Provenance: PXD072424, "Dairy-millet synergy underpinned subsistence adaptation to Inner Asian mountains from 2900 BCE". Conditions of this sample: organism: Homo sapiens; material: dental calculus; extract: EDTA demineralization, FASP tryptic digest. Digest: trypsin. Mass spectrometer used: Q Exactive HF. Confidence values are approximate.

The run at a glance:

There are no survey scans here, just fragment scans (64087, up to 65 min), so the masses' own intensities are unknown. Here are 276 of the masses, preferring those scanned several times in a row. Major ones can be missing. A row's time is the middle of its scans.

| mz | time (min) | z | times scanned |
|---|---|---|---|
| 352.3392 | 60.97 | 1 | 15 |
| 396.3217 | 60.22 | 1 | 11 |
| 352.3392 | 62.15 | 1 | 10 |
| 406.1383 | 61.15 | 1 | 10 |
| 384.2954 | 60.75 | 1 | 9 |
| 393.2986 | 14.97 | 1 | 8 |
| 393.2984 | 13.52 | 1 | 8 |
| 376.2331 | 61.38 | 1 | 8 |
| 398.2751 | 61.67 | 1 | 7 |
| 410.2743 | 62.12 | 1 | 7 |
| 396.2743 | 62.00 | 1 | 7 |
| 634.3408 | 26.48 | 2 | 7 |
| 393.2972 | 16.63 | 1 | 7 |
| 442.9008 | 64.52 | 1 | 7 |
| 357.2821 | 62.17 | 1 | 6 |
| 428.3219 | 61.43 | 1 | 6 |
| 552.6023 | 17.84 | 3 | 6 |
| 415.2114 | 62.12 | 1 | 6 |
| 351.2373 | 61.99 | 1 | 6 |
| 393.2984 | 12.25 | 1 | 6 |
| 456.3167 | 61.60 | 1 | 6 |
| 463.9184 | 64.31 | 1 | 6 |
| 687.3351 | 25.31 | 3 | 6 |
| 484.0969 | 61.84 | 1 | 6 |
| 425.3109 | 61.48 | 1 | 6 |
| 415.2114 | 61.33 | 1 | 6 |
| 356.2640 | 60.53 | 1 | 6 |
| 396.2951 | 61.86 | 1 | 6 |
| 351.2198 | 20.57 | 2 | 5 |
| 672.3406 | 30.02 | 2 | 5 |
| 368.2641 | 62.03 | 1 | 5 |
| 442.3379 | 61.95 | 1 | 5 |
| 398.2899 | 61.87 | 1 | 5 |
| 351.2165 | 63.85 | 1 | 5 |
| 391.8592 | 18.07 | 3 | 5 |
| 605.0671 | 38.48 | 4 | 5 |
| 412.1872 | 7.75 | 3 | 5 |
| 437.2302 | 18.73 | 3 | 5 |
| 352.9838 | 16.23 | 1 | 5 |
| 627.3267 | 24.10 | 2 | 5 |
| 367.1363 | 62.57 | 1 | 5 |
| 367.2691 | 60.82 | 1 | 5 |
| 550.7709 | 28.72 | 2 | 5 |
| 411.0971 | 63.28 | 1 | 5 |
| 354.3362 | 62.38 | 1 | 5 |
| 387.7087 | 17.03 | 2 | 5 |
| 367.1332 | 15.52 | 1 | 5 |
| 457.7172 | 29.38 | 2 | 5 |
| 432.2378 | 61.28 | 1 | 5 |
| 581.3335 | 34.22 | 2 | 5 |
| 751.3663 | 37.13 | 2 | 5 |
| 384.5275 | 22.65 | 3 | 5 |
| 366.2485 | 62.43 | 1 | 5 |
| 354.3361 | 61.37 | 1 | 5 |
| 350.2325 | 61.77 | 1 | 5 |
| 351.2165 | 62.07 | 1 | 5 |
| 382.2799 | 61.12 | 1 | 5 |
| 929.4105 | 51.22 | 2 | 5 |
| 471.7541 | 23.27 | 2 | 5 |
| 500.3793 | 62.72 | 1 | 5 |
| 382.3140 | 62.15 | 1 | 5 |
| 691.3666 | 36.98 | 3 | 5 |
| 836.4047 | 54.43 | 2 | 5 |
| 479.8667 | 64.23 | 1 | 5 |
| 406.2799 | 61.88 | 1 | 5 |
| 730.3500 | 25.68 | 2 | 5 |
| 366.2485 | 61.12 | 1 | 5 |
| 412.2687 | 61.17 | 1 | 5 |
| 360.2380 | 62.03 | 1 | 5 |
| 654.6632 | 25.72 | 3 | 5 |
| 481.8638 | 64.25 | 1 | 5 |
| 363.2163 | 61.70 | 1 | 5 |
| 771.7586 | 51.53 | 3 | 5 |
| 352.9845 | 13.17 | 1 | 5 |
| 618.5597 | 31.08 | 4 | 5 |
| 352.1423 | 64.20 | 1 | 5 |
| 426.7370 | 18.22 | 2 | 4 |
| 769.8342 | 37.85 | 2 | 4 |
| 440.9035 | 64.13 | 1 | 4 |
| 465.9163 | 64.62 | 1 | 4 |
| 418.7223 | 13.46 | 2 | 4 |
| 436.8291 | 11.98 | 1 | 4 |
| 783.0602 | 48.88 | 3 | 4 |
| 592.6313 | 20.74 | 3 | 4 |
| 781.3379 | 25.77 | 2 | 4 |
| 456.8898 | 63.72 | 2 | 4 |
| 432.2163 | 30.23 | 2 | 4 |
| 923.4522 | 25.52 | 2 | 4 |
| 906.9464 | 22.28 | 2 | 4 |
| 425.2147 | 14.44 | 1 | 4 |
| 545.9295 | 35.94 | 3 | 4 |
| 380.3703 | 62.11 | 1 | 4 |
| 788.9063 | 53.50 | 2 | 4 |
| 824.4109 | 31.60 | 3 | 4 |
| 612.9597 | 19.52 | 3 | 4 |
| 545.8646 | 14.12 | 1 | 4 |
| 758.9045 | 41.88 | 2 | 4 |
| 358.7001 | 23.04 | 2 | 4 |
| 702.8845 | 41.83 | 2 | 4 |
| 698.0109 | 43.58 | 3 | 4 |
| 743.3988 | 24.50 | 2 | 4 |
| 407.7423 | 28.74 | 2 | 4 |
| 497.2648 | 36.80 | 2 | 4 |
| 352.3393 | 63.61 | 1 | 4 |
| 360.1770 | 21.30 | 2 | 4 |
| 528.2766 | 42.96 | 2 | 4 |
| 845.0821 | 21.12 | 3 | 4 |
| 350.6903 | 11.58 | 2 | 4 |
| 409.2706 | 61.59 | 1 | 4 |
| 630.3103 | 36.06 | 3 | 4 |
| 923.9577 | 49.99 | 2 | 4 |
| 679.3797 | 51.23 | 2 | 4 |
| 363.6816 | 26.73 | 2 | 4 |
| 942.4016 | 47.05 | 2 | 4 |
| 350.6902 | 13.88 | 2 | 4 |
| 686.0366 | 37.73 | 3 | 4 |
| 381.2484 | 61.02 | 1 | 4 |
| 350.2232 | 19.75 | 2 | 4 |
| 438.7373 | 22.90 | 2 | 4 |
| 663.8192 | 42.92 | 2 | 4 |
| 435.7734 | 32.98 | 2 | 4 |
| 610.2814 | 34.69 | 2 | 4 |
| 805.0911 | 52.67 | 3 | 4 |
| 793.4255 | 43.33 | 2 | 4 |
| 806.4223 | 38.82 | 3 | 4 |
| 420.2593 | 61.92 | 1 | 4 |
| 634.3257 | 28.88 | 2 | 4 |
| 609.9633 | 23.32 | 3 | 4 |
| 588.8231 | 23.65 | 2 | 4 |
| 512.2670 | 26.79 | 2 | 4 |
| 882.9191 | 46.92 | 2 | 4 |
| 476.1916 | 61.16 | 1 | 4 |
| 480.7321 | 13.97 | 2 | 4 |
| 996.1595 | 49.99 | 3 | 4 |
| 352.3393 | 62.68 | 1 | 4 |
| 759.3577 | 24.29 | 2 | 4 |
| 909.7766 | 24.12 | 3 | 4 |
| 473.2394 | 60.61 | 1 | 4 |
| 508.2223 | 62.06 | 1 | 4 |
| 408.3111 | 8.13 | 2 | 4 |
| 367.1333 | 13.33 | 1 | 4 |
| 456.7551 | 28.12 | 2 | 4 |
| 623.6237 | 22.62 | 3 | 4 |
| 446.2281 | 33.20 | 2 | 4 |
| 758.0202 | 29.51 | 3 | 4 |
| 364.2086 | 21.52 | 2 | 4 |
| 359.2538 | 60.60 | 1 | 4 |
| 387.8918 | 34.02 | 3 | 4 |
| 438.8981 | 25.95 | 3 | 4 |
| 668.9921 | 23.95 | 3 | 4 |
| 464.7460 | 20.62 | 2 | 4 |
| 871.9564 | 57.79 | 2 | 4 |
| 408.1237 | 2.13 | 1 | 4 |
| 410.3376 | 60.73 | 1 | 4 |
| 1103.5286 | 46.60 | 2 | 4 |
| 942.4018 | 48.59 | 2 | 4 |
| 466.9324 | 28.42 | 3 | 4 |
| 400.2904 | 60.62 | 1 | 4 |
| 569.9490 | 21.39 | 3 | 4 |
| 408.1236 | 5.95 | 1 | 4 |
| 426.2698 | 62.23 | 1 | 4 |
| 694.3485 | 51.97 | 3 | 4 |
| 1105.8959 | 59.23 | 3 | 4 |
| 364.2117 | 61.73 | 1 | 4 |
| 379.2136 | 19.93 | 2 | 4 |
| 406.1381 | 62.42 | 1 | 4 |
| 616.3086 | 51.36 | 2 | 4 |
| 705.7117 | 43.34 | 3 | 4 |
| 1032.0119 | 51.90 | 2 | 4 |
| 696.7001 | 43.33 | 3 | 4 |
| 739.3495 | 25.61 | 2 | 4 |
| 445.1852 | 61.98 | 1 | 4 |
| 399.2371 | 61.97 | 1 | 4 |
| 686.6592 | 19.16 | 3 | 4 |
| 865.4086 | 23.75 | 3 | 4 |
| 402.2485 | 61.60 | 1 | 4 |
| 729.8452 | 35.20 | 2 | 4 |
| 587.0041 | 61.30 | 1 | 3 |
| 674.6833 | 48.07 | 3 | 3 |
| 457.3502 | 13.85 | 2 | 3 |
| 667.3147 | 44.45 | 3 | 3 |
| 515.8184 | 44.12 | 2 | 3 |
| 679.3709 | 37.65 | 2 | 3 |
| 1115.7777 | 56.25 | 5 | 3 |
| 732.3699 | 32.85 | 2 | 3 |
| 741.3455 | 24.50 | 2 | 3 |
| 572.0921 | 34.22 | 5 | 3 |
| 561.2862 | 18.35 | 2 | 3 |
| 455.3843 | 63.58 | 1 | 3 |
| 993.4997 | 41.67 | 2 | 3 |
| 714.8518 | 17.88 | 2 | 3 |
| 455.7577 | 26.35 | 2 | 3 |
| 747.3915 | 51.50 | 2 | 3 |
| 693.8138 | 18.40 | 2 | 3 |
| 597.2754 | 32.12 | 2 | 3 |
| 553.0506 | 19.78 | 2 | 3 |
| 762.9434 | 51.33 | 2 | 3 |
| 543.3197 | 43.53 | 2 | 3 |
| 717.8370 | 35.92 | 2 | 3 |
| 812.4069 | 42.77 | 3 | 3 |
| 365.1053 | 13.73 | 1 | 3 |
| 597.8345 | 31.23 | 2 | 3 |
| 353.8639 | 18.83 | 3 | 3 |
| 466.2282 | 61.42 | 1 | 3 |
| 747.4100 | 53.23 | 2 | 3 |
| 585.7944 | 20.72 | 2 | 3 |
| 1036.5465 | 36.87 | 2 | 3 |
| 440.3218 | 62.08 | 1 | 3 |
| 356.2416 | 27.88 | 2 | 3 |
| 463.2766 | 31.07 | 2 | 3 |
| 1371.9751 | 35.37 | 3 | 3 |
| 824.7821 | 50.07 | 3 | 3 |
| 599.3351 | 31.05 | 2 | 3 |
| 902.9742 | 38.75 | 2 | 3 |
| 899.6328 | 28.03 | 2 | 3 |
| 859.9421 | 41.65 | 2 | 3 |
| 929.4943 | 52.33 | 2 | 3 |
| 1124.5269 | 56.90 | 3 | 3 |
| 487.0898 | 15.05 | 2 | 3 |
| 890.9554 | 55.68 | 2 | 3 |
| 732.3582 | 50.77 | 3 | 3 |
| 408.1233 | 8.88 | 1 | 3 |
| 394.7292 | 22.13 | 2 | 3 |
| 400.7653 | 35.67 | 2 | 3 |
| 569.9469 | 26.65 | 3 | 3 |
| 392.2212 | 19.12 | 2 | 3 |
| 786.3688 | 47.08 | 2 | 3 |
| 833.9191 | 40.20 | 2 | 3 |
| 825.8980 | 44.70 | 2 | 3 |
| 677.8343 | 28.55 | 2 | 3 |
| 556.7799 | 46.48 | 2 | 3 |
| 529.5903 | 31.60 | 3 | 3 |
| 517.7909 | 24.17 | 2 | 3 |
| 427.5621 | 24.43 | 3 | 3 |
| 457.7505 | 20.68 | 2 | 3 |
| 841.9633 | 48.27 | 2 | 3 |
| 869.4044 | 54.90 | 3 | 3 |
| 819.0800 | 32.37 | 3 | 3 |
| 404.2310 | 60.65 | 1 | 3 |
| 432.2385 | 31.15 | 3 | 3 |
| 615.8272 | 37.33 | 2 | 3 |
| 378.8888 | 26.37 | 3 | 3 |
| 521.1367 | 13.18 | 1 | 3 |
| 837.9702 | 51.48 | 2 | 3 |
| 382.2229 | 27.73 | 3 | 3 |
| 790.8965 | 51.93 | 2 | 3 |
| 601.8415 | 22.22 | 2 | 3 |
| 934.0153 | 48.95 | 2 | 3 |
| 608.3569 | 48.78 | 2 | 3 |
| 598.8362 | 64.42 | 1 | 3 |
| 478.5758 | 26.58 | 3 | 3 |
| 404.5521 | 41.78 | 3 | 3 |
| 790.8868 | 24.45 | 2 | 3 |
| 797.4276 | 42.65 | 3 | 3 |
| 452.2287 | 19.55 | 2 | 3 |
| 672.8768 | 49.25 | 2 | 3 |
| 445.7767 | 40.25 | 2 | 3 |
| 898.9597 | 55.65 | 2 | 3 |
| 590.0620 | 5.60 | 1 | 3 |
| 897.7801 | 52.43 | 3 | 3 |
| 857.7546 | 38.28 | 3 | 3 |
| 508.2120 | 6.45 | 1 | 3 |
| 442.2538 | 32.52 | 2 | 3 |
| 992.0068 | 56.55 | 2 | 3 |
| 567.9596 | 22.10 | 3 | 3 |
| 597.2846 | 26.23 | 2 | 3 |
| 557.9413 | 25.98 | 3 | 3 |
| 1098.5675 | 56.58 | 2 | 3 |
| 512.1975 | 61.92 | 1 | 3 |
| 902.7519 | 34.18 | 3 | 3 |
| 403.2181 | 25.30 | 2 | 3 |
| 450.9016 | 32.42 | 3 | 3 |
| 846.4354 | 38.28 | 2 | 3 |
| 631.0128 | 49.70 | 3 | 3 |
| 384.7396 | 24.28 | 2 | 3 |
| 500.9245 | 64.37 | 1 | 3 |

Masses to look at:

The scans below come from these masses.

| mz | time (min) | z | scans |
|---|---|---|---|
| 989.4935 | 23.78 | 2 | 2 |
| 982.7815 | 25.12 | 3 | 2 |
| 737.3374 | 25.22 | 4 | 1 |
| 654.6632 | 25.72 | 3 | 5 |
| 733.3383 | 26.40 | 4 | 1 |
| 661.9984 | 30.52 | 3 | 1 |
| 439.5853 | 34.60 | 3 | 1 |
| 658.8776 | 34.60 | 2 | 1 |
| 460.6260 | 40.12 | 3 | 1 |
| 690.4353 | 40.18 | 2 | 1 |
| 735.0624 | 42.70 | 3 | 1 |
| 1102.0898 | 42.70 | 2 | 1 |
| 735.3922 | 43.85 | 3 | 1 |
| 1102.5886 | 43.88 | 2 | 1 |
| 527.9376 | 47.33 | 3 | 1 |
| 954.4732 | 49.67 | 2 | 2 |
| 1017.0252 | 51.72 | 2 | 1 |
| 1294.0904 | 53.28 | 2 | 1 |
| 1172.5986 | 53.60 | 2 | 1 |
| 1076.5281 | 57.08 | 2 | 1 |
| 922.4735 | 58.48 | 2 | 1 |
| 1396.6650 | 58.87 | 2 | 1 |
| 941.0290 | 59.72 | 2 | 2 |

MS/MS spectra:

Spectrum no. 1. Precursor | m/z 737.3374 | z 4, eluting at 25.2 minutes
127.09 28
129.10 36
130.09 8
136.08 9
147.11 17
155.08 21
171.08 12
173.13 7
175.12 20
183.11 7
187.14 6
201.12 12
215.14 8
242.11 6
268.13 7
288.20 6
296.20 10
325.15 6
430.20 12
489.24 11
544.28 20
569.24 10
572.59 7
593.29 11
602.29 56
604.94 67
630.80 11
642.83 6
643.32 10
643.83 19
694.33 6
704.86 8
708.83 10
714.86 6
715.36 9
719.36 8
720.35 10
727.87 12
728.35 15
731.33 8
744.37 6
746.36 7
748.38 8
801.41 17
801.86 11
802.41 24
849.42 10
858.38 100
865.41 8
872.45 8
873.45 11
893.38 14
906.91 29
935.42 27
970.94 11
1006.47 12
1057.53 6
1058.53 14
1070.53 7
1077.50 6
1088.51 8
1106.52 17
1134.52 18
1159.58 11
Labelled peaks: 858.38: y_18++; 604.94: y_19+++; 906.91: y_19++; 127.09: a_2+; 935.42: y_20++; 155.08: b_2+; 175.12: y_1+; 1134.52: b_13+; 893.38: b_10+; 171.08: internal-P(+15.99)G; 430.20: y_9++; 1006.47: b_11+; 489.24: y_5+; 970.94: y_21++; 801.86: y_17++; 708.83: y_15++; 569.24: b_6+; 268.13: b_3+; 572.59: y_18+++; 1070.53: b_13-CH4SO+; 1077.50: b_12+; 242.11: internal-GAP(+15.99); 325.15: b_4+
Peptide matches:
  GPP(+15.99)GPM(+15.99)GPP(+15.99)GLAGPP(+15.99)GESGREGAP(+15.99)GAEGSP(+15.99)GR - less likely, 25%
  GPP(+15.99)GP(+15.99)MGPP(+15.99)GLAGPP(+15.99)GESGREGAP(+15.99)GAEGSP(+15.99)GR - less likely, 10%

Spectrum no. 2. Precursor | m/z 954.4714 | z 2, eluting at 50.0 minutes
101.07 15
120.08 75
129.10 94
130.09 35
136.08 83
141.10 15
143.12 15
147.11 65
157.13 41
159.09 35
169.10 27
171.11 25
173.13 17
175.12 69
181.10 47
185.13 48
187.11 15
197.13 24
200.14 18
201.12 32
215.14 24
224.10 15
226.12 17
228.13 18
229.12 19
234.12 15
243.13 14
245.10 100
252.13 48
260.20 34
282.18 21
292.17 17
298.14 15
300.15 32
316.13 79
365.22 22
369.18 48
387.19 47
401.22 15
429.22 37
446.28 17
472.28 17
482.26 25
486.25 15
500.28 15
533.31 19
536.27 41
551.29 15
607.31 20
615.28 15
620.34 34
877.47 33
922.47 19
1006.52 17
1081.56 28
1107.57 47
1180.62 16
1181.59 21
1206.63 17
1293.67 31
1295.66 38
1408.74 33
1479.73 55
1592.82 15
Labelled peaks: 245.10: b_2+; 129.10: y_1-H2O+; 316.13: b_3+; 147.11: y_1+; 1479.73: y_14+; 252.13: b_3-CH4SO+; 387.19: internal-LGES; 1107.57: y_10+; 181.10: b_2-CH4SO+; 429.22: b_4+; 130.09: y_1-NH3+; 159.09: immonium W; 620.34: y_5+; 260.20: y_2+; 877.47: y_8+; 300.15: internal-LGE; 1293.67: y_12+; 365.22: b_4-CH4SO+; 282.18: internal-PAL; 533.31: y_4+; 922.47: p-CH4SO++; 446.28: y_3+; 1006.52: y_9+; 1206.63: y_11+; 1592.82: y_15+; 401.22: a_4+; 615.28: b_6+; 551.29: b_6-CH4SO+
Peptide matches:
  M(+15.99)PALGESVTEGTVSSWLK - almost certain, 99%

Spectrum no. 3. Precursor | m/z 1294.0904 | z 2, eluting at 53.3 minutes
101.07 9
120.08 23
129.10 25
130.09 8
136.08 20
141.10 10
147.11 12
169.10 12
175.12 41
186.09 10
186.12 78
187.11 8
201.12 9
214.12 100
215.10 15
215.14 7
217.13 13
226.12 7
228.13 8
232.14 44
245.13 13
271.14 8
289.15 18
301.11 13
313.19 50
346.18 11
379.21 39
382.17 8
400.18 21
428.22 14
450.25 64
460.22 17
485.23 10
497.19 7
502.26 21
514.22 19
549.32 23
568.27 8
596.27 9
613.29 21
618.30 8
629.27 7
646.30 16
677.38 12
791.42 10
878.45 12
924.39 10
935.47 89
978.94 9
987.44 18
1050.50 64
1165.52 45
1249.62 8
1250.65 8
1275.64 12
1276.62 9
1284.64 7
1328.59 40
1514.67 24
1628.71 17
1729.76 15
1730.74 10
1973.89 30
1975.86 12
Labelled peaks: 214.12: b_2+; 935.47: y_9+; 186.12: a_2+; 450.25: y_4+; 1050.50: y_10+; 313.19: b_3+; 1165.52: y_11+; 232.14: y_2+; 175.12: y_1+; 1328.59: y_12+; 379.21: y_3+; 1973.89: y_17+; 1514.67: y_13+; 120.08: immonium F; 549.32: y_5+; 400.18: internal-VDGQ; 613.29: b_6+; 136.08: immonium Y; 987.44: y_17++; 1628.71: y_14+; 460.22: internal-PFTN; 646.30: internal-PFTNW; 1729.76: y_15+; 215.10: internal-VD; 428.22: b_4+; 245.13: internal-PF; 301.11: internal-DGQ; 217.13: internal-PF-CO; 878.45: y_8+; 677.38: y_6+; 346.18: internal-PFT; 186.09: internal-GQ; 791.42: y_7+; 485.23: b_5+; 596.27: b_6-NH3+; 978.94: y_17-NH3++; 101.07: immonium Q; 228.13: internal-QV; 187.11: internal-VD-CO; 226.12: internal-QP
Peptide matches:
  NVVDGQPFTNWYDN(+0.98)GSNQVAFGR via the M+1 peak - highly likely, 90%

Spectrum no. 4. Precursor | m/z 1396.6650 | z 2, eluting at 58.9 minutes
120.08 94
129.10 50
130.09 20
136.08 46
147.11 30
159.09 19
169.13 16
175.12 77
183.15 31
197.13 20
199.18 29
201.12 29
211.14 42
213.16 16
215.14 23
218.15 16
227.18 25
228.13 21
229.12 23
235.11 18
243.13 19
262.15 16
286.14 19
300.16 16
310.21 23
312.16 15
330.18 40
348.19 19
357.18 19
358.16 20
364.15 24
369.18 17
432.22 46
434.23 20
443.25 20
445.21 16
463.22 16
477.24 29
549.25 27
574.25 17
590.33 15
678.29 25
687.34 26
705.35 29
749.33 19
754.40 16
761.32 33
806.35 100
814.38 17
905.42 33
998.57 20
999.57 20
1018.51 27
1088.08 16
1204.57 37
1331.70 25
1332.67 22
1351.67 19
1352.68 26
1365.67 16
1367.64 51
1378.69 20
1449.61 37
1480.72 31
Labelled peaks: 806.35: y_8+; 120.08: immonium F; 1367.64: y_13+; 129.10: y_1-H2O+; 136.08: immonium Y; 330.18: b_3-H2O+; 1204.57: y_12+; 905.42: y_9+; 1480.72: y_14+; 147.11: y_1+; 201.12: b_2+; 705.35: b_6+; 549.25: y_5+; 1018.51: y_10+; 687.34: b_6-H2O+; 678.29: y_6+; 228.13: internal-VGA; 358.16: internal-VEE; 130.09: y_1-NH3+; 357.18: internal-VGAE; 348.19: b_3+; 749.33: y_7+; 463.22: internal-SFVE; 300.16: internal-ELG
Peptide matches:
  LSFVEELGSDAYIYGELVGAESADEK via the M+1 peak - almost certain, 99%

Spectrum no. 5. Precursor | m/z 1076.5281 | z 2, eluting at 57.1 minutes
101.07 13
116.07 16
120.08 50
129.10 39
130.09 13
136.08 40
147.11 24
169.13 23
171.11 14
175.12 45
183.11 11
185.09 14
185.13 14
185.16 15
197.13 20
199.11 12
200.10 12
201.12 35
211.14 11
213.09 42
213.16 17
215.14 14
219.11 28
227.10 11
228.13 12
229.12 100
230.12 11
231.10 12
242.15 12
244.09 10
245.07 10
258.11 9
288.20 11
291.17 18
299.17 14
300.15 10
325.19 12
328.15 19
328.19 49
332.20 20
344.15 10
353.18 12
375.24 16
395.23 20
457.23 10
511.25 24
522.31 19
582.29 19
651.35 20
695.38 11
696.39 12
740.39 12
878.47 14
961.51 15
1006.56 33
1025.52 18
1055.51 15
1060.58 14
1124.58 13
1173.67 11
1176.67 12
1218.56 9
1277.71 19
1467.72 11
Labelled peaks: 229.12: b_2+; 120.08: immonium F; 328.19: b_3+; 175.12: y_1+; 201.12: a_2+; 651.35: y_5+; 522.31: y_4+; 1025.52: y_8+; 375.24: y_3+; 961.51: y_8-CH4SO+; 1060.58: y_9-CH4SO+; 878.47: y_7+; 1124.58: y_9+; 1173.67: y_10-CH4SO+; 288.20: y_2+; 1467.72: y_12+; 344.15: internal-N(+0.98)N(+0.98)L; 457.23: internal-EVLD
Peptide matches:
  VEVLDEN(+0.98)N(+0.98)LVM(+15.99)NLEFSIR - almost certain, 98%

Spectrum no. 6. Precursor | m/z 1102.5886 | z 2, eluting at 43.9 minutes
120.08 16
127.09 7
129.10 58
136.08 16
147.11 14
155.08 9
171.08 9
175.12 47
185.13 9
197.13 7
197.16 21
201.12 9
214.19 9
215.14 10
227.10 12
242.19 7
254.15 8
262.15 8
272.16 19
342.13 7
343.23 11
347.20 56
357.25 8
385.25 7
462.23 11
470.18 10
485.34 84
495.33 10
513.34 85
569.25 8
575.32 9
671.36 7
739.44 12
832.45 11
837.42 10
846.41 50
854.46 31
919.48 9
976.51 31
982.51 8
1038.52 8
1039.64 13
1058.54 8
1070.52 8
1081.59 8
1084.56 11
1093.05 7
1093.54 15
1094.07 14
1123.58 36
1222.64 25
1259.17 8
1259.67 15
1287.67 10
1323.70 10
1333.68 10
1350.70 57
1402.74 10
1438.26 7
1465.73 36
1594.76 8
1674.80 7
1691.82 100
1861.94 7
Labelled peaks: 1691.82: y_16+; 513.34: b_5+; 485.34: a_5+; 347.20: y_3+; 846.41: y_16++; 175.12: y_1+; 1123.58: y_11+; 976.51: y_10+; 272.16: internal-ITG; 120.08: immonium F; 1094.07: p-NH3++; 462.23: y_4+; 343.23: b_3+; 832.45: y_8+; 495.33: b_5-H2O+; 837.42: y_16-H2O++; 215.14: internal-IT; 214.19: a_2+; 575.32: y_5+; 919.48: y_9+; 201.12: internal-TV; 254.15: internal-ITG-H2O; 1081.59: b_10+; 1594.76: y_15+; 242.19: b_2+; 385.25: internal-ITGL; 1861.94: y_18+; 1674.80: y_16-NH3+; 197.13: internal-IT-H2O
Peptide matches:
  KITGLPDN(+0.98)QIFGSGTVLDTAR - about even, 60%
  KITGLPDNQ(+0.98)IFGSGTVLDTAR - less likely, 35%

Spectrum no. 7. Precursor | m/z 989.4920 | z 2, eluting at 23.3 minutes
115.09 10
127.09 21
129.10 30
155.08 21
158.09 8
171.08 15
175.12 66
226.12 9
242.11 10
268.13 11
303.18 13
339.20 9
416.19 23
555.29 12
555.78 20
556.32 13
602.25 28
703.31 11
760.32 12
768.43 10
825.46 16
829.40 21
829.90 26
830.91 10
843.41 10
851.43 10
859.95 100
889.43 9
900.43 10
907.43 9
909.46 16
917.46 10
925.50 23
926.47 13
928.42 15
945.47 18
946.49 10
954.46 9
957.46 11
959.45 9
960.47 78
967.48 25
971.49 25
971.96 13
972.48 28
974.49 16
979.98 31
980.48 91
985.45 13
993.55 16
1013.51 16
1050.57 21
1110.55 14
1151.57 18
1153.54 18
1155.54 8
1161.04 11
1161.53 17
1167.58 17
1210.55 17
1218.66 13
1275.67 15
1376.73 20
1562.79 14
Labelled peaks: 859.95: y_19++; 980.48: p-H2O++; 175.12: y_1+; 602.25: b_6+; 829.90: b_19-NH3++; 416.19: b_4+; 1050.57: y_12+; 127.09: internal-GP-CO; 155.08: internal-GP; 829.40: b_19-H2O++; 1376.73: y_16+; 1153.54: b_13+; 1210.55: b_14+; 993.55: y_11+; 825.46: y_9+; 1275.67: y_15+; 171.08: internal-GP(+15.99); 928.42: b_10+; 1562.79: y_18+; 303.18: y_3+; 556.32: y_6+; 985.45: b_11+; 1218.66: y_14+; 760.32: b_8+; 703.31: b_7+; 768.43: y_8+; 917.46: y_20++; 242.11: internal-AGP(+15.99); 851.43: y_19-NH3++; 226.12: internal-GPA; 158.09: y_1-NH3+
Peptide matches:
  SGDRGETGPAGPAGP(+15.99)VGPVGAR - about even, 40%
  SGDRGETGPAGPAGPVGP(+15.99)VGAR - less likely, 30%

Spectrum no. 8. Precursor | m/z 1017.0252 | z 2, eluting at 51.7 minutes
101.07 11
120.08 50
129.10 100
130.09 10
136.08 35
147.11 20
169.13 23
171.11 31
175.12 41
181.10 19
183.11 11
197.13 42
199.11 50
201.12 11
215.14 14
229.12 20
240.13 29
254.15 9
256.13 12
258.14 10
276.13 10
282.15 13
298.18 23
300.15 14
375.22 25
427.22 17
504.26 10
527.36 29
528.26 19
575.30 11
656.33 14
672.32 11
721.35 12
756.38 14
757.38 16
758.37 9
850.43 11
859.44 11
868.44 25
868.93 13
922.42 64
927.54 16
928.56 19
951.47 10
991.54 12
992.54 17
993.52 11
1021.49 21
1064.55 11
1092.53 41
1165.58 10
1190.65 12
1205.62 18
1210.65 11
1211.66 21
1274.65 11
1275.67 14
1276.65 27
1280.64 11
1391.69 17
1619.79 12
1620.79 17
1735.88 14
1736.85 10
Labelled peaks: 120.08: immonium F; 197.13: b_2+; 240.13: internal-GSL-H2O; 375.22: y_3+; 868.44: y_16++; 169.13: a_2+; 298.18: b_3+; 229.12: y_2-H2O+; 1620.79: y_15-H2O+; 300.15: internal-TPT; 1735.88: y_16+; 282.15: internal-TPT-H2O; 256.13: internal-PTG; 101.07: immonium Q; 575.30: y_5+; 1280.64: y_11+; 850.43: y_7+; 859.44: y_16-H2O++; 258.14: internal-GSL; 951.47: y_8+; 504.26: y_4+
Peptide matches:
  VPTPTGSLTDLTFQAEKEV - almost certain, 99%

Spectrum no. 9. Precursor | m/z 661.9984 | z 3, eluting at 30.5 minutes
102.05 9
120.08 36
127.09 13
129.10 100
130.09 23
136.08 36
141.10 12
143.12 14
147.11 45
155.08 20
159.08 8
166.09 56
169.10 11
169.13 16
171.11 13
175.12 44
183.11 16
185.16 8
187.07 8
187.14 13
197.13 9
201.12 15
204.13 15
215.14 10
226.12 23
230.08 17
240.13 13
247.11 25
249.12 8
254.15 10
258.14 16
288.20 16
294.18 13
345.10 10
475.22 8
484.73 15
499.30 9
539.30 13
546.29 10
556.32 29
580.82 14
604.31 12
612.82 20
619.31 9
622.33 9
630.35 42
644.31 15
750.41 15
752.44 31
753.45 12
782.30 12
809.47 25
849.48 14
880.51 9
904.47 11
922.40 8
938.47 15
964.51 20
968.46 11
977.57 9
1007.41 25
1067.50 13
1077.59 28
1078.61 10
Labelled peaks: 175.12: y_1+; 630.35: y_15++; 752.44: y_8+; 556.32: y_6+; 1007.41: b_11+; 809.47: y_9+; 226.12: internal-GPA; 539.30: y_6-NH3+; 782.30: b_8+; 254.15: internal-GPV; 102.05: immonium E; 499.30: y_5+; 977.57: y_11+; 880.51: y_10+
Peptide matches:
  SGDRGETGPAGPAGPVGPVGAR with a sodium ion in place of a proton (+21.982 Da) (unlocalised) - about even, 40%

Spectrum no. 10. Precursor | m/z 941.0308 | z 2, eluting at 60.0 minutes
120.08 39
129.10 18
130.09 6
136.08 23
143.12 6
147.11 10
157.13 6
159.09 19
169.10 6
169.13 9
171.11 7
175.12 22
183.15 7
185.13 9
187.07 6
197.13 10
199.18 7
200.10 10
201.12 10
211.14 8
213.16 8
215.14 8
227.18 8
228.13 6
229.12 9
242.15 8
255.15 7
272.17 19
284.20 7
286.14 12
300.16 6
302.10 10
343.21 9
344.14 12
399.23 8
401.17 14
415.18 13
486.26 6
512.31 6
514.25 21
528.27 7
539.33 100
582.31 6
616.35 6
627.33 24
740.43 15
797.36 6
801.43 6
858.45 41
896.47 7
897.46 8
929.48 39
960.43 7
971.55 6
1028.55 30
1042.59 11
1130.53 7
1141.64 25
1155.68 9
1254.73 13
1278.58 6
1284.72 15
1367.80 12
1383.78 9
Labelled peaks: 1284.72: y_12+; 1042.59: y_10+; 200.10: b_3+; 1155.68: y_11+; 1383.78: y_13+; 971.55: y_9+
Peptide matches:
  GAALNAVEIAELVAAELRA - more likely than not, 80%

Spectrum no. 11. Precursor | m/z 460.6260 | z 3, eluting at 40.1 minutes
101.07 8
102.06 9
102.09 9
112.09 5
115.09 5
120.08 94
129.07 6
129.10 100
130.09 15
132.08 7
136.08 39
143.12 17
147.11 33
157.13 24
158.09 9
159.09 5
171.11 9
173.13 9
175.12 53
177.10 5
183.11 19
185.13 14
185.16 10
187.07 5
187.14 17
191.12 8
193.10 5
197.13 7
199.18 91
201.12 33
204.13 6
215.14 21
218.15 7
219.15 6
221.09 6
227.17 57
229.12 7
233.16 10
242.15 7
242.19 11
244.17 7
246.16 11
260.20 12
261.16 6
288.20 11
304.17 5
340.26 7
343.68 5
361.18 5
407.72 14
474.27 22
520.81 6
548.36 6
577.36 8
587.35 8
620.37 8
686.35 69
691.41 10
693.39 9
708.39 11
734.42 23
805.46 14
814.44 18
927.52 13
Labelled peaks: 199.18: a_2+; 686.35: y_6+; 227.17: b_2+; 175.12: y_1+; 474.27: y_4+; 814.44: y_7+; 407.72: y_7++; 927.52: y_8+; 102.06: immonium E; 158.09: y_1-NH3+; 340.26: b_3+; 520.81: y_9++; 343.68: y_6++; 112.09: immonium R-NH3
Peptide matches:
  ILILLKPDAVER - almost certain, 99%

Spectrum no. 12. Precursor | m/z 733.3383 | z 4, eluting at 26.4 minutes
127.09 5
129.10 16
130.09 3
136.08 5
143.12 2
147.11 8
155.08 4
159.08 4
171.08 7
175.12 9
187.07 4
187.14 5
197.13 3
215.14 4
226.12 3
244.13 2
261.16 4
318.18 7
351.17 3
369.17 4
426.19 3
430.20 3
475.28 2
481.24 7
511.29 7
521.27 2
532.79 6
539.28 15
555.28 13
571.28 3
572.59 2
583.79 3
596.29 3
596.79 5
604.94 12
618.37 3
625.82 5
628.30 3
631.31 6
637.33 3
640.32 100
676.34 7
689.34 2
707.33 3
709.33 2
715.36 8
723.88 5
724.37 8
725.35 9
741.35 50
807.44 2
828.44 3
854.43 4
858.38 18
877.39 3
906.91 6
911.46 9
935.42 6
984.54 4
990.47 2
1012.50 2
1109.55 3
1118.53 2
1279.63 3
Labelled peaks: 858.38: y_18++; 604.94: y_19+++; 175.12: y_1+; 935.42: y_20++; 906.91: y_19++; 127.09: a_2+; 155.08: b_2+; 877.39: b_10+; 430.20: y_9++; 1118.53: b_13+; 990.47: b_11+; 572.59: y_18+++
Peptide matches:
  GPP(+15.99)GPM(+15.99)GPPGLAGPP(+15.99)GESGREGAP(+15.99)GAEGSP(+15.99)GR - less likely, 10%
  GPPGPM(+15.99)GPP(+15.99)GLAGPP(+15.99)GESGREGAP(+15.99)GAEGSP(+15.99)GR - less likely, 10%
  GP(+15.99)P(+15.99)GPMGPPGLAGPP(+15.99)GESGREGAP(+15.99)GAEGSP(+15.99)GR - less likely, 5%
  GP(+15.99)PGPMGPP(+15.99)GLAGPP(+15.99)GESGREGAP(+15.99)GAEGSP(+15.99)GR - less likely, 5%

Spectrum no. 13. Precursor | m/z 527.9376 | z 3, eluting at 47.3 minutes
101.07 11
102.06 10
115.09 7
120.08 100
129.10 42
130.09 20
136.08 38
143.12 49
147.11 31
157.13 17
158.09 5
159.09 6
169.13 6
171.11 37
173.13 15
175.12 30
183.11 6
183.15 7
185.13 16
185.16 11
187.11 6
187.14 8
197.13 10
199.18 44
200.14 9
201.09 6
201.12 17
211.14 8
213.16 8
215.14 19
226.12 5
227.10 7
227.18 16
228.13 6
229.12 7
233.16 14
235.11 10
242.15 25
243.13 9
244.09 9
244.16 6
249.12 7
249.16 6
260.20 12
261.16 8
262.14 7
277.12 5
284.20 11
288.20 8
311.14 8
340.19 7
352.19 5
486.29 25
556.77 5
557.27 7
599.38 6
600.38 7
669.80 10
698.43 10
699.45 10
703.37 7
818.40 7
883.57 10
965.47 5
Labelled peaks: 120.08: immonium F; 199.18: a_2+; 129.10: y_1-H2O+; 147.11: y_1+; 130.09: y_1-NH3+; 227.18: b_2+; 101.07: immonium Q; 669.80: y_11-NH3++; 703.37: y_6+; 818.40: y_7+; 262.14: y_2+; 352.19: y_6++; 556.77: y_9++; 965.47: y_8+
Peptide matches:
  LLQDFFN(+0.98)GRDLN(+0.98)K - almost certain, 99%

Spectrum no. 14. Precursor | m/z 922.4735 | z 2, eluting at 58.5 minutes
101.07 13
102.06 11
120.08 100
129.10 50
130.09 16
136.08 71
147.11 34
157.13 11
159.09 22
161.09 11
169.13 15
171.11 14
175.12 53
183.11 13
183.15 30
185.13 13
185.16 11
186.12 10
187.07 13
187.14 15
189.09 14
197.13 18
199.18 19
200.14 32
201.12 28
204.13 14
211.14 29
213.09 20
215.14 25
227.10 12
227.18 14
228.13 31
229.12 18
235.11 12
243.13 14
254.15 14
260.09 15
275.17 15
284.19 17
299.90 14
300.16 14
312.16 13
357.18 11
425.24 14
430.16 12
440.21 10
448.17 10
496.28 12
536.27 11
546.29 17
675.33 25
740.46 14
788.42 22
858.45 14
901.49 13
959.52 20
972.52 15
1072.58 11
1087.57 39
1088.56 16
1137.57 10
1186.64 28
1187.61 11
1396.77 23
Labelled peaks: 129.10: y_1-H2O+; 1087.57: y_11+; 147.11: y_1+; 1186.64: y_12+; 675.33: y_7+; 1396.77: y_14+; 788.42: y_8+; 546.29: y_6+; 130.09: y_1-NH3+; 275.17: y_3+; 972.52: y_10+; 260.09: internal-SGD; 425.24: internal-PIVD; 300.16: internal-DAL; 204.13: y_2+; 189.09: b_2+; 901.49: y_9+; 430.16: b_5-H2O+; 496.28: internal-PIVDA; 102.06: immonium E; 161.09: a_2+; 186.12: y_2-H2O+; 448.17: b_5+
Peptide matches:
  TSGDSPIVDALIEAAEAGK - almost certain, 99%

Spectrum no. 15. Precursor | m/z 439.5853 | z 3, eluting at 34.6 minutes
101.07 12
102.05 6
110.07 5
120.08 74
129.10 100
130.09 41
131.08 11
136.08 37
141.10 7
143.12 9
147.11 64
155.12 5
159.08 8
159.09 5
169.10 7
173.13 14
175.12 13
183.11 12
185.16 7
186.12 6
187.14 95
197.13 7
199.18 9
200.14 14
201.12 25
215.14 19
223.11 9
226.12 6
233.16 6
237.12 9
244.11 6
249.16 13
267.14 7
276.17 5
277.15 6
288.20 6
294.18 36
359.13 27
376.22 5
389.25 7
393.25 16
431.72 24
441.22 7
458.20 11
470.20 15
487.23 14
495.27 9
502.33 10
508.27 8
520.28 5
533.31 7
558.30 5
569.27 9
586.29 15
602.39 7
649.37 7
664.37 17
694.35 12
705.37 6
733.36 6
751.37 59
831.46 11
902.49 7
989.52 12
Labelled peaks: 129.10: y_1-H2O+; 187.14: a_2+; 147.11: y_1+; 130.09: y_1-NH3+; 215.14: b_2+; 989.52: y_9+; 831.46: y_7+; 502.33: y_4+; 495.27: y_9++; 902.49: y_8+; 389.25: y_3+; 197.13: b_2-H2O+
Peptide matches:
  TLLSADDVLNKK - almost certain, 99%

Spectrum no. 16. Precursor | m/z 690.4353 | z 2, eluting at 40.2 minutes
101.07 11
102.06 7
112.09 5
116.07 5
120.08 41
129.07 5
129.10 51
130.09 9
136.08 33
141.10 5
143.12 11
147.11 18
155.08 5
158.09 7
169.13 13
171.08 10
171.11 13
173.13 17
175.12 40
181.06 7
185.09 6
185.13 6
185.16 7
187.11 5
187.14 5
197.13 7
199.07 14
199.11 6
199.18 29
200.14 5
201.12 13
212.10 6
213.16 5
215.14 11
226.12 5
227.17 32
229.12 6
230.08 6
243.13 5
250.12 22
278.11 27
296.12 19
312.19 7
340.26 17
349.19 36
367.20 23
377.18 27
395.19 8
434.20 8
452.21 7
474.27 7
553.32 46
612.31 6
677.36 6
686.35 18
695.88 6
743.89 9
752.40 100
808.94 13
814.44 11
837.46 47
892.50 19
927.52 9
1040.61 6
Same neutral mass as scan 11, at another charge and at about the same time. Shared peaks include that scan's b_2+, b_3+, y_1+, y_6+, y_7+ and y_8+.
Labelled peaks: 175.12: y_1+; 227.17: b_2+; 199.18: a_2+; 686.35: y_6+; 340.26: b_3+; 814.44: y_7+; 927.52: y_8+; 158.09: y_1-NH3+; 102.06: immonium E; 1040.61: y_9+; 112.09: immonium R-NH3
Peptide matches:
  ILILLKPDAVER - almost certain, 99%

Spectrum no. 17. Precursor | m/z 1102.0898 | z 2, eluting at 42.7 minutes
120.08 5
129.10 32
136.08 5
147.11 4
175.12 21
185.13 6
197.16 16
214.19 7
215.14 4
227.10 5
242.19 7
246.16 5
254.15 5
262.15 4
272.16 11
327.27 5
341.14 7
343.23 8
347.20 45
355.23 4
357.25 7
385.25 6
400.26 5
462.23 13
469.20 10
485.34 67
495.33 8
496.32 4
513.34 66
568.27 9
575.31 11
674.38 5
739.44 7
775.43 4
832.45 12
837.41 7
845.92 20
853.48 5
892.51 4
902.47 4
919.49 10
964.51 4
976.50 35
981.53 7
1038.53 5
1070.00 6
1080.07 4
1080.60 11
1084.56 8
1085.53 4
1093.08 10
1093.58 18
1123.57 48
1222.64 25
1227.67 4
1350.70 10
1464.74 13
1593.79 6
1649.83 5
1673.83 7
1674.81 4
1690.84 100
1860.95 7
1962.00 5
Labelled peaks: 1690.84: y_16+; 485.34: a_5+; 513.34: b_5+; 1123.57: y_11+; 347.20: y_3+; 976.50: y_10+; 175.12: y_1+; 845.92: y_16++; 1093.58: p-NH3++; 462.23: y_4+; 832.45: y_8+; 272.16: internal-ITG; 1080.60: b_10+; 575.31: y_5+; 1093.08: p-H2O++; 919.49: y_9+; 568.27: internal-PDNQI; 495.33: b_5-H2O+; 343.23: b_3+; 1860.95: y_18+; 837.41: y_16-NH3++; 242.19: b_2+; 214.19: a_2+; 1673.83: y_16-NH3+; 385.25: internal-ITGL; 1593.79: y_15+; 674.38: y_6+; 400.26: b_4+; 246.16: y_2+; 1962.00: y_19+; 254.15: internal-ITG-H2O; 120.08: immonium F; 1227.67: b_11+; 775.43: y_7+; 215.14: internal-IT; 902.47: y_17++
Peptide matches:
  KITGLPDNQIFGSGTVLDTAR - highly likely, 90%
  KITGLPDQNIFGSGTVLDTAR - less likely, 10%

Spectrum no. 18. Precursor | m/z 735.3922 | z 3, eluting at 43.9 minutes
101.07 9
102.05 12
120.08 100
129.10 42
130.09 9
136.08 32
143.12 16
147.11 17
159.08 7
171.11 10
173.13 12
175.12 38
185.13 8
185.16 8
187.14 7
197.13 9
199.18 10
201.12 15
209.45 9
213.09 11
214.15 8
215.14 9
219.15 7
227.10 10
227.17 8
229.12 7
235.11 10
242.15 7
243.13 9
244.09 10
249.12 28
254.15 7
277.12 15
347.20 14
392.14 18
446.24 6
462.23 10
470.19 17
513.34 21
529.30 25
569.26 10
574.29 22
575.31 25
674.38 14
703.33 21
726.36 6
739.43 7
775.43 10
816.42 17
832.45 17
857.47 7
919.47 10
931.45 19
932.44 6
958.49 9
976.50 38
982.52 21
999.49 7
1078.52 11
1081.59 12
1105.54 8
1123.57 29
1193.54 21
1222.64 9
Compared with scan 17, the neutral mass is about 0.99 Da heavier. Recurring here: that scan's y_3+, y_4+, y_5+, y_6+, y_7+, y_8+, y_10+ and y_11+. Moved by the same mass: scan 17's b_10+ to 1081.59.
Labelled peaks: 120.08: immonium F; 175.12: y_1+; 976.50: y_10+; 1123.57: y_11+; 575.31: y_5+; 513.34: b_5+; 832.45: y_8+; 674.38: y_6+; 347.20: y_3+; 1081.59: b_10+; 775.43: y_7+; 462.23: y_4+; 569.26: internal-PDN(+0.98)QI; 101.07: immonium Q; 958.49: y_10-H2O+; 446.24: internal-QIFG
Peptide matches:
  KITGLPDN(+0.98)QIFGSGTVLDTAR - more likely than not, 65%
  KITGLPDNQ(+0.98)IFGSGTVLDTAR - less likely, 20%

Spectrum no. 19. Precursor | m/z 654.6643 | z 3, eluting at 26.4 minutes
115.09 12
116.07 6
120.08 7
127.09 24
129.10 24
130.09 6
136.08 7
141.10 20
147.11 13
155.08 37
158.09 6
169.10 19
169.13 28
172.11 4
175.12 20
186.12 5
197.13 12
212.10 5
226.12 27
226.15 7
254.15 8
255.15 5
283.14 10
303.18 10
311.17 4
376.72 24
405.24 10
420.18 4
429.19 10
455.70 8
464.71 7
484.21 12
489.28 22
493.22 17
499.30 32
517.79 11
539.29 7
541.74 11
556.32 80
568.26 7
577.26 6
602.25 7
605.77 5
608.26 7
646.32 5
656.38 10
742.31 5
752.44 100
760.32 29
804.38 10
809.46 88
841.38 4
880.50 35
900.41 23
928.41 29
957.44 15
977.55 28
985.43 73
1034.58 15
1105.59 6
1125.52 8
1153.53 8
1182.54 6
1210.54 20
Labelled peaks: 752.44: y_8+; 809.46: y_9+; 556.32: y_6+; 985.43: b_11+; 155.08: internal-GP; 880.50: y_10+; 499.30: y_5+; 928.41: b_10+; 760.32: b_8+; 977.55: y_11+; 169.13: internal-PV-CO; 226.12: internal-GPA; 376.72: y_8++; 127.09: internal-GP-CO; 900.41: a_10+; 489.28: y_11++; 175.12: y_1+; 141.10: internal-PA-CO; 1210.54: b_14+; 169.10: internal-PA; 493.22: b_11++; 1034.58: y_12+; 957.44: a_11+; 197.13: internal-PV; 484.21: b_11-H2O++; 517.79: y_12++; 541.74: b_12++; 283.14: internal-GPAG; 303.18: y_3+; 429.19: b_9++; 405.24: y_9++; 1153.53: b_13+; 254.15: internal-GPV; 1125.52: a_13+; 455.70: b_10-H2O++; 602.25: b_6+; 568.26: b_13-H2O++; 464.71: b_10++; 539.29: y_6-NH3+; 577.26: b_13++; 1182.54: a_14+; 158.09: y_1-NH3+; 742.31: b_8-H2O+; 605.77: b_14++; 420.18: b_9-H2O++; 311.17: internal-GPVG
Peptide matches:
  SGDRGETGPAGPAGPVGPVGAR - almost certain, 99%

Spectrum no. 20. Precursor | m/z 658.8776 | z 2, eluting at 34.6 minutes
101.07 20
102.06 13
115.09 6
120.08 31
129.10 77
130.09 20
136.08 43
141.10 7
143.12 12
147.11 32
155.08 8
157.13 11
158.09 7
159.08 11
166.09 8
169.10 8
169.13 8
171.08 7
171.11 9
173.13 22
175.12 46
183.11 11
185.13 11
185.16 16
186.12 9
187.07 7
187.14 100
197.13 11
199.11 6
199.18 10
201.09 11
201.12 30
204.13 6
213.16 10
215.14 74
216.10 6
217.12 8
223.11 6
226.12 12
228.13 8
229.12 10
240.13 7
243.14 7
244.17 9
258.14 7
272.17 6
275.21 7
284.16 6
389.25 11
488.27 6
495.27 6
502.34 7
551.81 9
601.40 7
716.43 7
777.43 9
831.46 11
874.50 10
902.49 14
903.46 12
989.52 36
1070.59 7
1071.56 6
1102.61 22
The same neutral mass as scan 15, at another charge and at about the same time. The peaks in common include scan 15's b_2+, y_1+, y_3+, y_4+, y_7+, y_8+, y_9+ and y_9++.
Labelled peaks: 187.14: a_2+; 129.10: y_1-H2O+; 215.14: b_2+; 989.52: y_9+; 147.11: y_1+; 1102.61: y_10+; 130.09: y_1-NH3+; 902.49: y_8+; 831.46: y_7+; 197.13: b_2-H2O+; 389.25: y_3+; 551.81: y_10++; 716.43: y_6+; 502.34: y_4+; 601.40: y_5+; 275.21: y_2+; 495.27: y_9++
Peptide matches:
  TLLSADDVLNKK - almost certain, 99%

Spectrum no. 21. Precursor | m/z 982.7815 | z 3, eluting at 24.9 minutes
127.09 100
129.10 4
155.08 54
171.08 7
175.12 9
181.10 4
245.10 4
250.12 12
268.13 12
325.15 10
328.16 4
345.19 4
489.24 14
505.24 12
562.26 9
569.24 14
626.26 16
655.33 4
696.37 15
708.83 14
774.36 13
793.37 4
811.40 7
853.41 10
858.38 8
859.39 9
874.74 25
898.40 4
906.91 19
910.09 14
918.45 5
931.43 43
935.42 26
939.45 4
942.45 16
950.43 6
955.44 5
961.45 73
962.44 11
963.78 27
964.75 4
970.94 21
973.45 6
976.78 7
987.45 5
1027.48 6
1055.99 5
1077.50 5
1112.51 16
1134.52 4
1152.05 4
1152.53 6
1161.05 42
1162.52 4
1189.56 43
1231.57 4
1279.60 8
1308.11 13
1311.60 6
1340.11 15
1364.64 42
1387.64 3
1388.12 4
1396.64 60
Labelled peaks: 127.09: a_2+; 961.45: p-CH4SO+++; 1396.64: y_30++; 155.08: b_2+; 931.43: y_30+++; 1189.56: y_26++; 1161.05: y_25++; 963.78: y_31+++; 935.42: y_20++; 970.94: y_21++; 906.91: y_19++; 1112.51: y_24++; 626.26: b_7+; 1340.11: y_29++; 489.24: y_5+; 569.24: b_6+; 708.83: y_15++; 1308.11: y_29-CH4SO++; 268.13: b_3+; 505.24: b_6-CH4SO+; 250.12: b_3-H2O+; 962.44: y_21-NH3++; 325.15: b_4+; 175.12: y_1+; 562.26: b_7-CH4SO+; 859.39: y_9+; 1279.60: y_28-CH4SO++; 858.38: y_18++; 171.08: internal-P(+15.99)G; 976.78: p-H2O+++; 1311.60: y_28++; 1152.53: y_25-NH3++; 1027.48: y_22++; 1055.99: y_23++; 987.45: y_11+; 1077.50: b_12+; 1388.12: y_30-NH3++; 1231.57: b_14+; 328.16: y_3-NH3+; 245.10: internal-PM(+15.99); 898.40: y_19-NH3++; 1134.52: b_13+; 345.19: y_3+
Peptide matches:
  GPP(+15.99)GPM(+15.99)GPP(+15.99)GLAGPP(+15.99)GESGREGAP(+15.99)GAEGSP(+15.99)GR - about even, 50%
  GPP(+15.99)GP(+15.99)MGPP(+15.99)GLAGPP(+15.99)GESGREGAP(+15.99)GAEGSP(+15.99)GR - less likely, 20%

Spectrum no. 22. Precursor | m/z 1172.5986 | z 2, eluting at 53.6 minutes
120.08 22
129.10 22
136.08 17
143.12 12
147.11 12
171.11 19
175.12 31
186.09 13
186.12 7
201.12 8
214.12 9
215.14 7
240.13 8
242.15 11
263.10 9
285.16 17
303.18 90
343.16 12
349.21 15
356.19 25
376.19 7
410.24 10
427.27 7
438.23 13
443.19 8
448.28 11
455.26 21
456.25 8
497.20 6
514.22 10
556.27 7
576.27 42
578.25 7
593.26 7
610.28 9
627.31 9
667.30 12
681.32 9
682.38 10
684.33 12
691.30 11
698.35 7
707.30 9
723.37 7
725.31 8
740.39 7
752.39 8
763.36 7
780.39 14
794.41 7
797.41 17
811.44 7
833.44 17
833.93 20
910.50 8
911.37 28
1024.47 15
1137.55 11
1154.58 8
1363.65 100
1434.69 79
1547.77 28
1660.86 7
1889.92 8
Labelled peaks: -
Peptide matches: unidentified

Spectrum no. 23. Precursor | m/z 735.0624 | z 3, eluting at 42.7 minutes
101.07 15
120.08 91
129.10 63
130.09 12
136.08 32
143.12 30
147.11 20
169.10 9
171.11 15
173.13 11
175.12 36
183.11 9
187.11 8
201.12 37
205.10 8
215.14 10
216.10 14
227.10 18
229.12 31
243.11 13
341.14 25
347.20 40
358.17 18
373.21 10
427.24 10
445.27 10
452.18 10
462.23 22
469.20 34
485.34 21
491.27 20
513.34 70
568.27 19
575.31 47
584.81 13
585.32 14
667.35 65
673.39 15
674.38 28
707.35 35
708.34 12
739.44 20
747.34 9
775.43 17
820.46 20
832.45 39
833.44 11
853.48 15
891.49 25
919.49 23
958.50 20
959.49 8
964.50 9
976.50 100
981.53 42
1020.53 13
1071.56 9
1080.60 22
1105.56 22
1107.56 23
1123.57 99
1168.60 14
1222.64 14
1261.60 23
Same neutral mass as scan 17, in a different charge state and at about the same time. The peaks in common include scan 17's y_4+, y_5+, y_6+, y_7+, y_8+, y_9+, y_10+ and y_11+.
Labelled peaks: 976.50: y_10+; 1123.57: y_11+; 120.08: immonium F; 513.34: b_5+; 575.31: y_5+; 347.20: y_3+; 832.45: y_8+; 201.12: internal-TV; 175.12: y_1+; 229.12: internal-LD; 143.12: internal-GL-CO; 674.38: y_6+; 919.49: y_9+; 1080.60: b_10+; 1105.56: y_11-H2O+; 462.23: y_4+; 485.34: a_5+; 958.50: y_10-H2O+; 568.27: internal-PDNQI; 775.43: y_7+; 101.07: immonium Q; 171.11: internal-GL; 243.11: internal-NQ; 173.13: internal-TV-CO; 215.14: internal-IT; 183.11: internal-TV-H2O; 959.49: y_10-NH3+; 205.10: internal-FG
Peptide matches:
  KITGLPDNQIFGSGTVLDTAR - almost certain, 98%

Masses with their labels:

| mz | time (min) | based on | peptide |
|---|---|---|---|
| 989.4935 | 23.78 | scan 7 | SGDRGETGPAGPAGP(+15.99)VGPVGAR (only a guess) |
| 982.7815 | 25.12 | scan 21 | GPP(+15.99)GPM(+15.99)GPP(+15.99)GLAGPP(+15.99)GESGREGAP(+15.99)GAEGSP(+15.99)GR (uncertain) |
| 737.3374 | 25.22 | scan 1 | GPP(+15.99)GPM(+15.99)GPP(+15.99)GLAGPP(+15.99)GESGREGAP(+15.99)GAEGSP(+15.99)GR (only a guess) |
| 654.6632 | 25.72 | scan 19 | SGDRGETGPAGPAGPVGPVGAR |
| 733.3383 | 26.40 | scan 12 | GPP(+15.99)GPM(+15.99)GPPGLAGPP(+15.99)GESGREGAP(+15.99)GAEGSP(+15.99)GR (only a guess) |
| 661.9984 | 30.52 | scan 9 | SGDRGETGPAGPAGPVGPVGAR and a sodium ion in place of a proton (+21.982 Da), position not fixed by the fragments (only a guess) |
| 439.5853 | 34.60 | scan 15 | TLLSADDVLNKK |
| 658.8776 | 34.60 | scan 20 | TLLSADDVLNKK |
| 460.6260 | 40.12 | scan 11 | ILILLKPDAVER |
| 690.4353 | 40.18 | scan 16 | ILILLKPDAVER |
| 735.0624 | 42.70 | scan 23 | KITGLPDNQIFGSGTVLDTAR |
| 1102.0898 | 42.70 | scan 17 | KITGLPDNQIFGSGTVLDTAR |
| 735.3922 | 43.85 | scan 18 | KITGLPDN(+0.98)QIFGSGTVLDTAR (uncertain) |
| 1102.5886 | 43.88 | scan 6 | KITGLPDN(+0.98)QIFGSGTVLDTAR (site uncertain) |
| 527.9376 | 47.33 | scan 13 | LLQDFFN(+0.98)GRDLN(+0.98)K |
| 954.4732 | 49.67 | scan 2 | M(+15.99)PALGESVTEGTVSSWLK |
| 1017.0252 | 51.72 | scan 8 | VPTPTGSLTDLTFQAEKEV |
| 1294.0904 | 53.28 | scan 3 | NVVDGQPFTNWYDN(+0.98)GSNQVAFGR via the M+1 peak |
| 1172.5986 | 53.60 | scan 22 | unknown |
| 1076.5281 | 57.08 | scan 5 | VEVLDEN(+0.98)N(+0.98)LVM(+15.99)NLEFSIR |
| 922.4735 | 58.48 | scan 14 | TSGDSPIVDALIEAAEAGK |
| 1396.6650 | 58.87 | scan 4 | LSFVEELGSDAYIYGELVGAESADEK via the M+1 peak |
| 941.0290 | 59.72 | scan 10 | GAALNAVEIAELVAAELRA (uncertain) |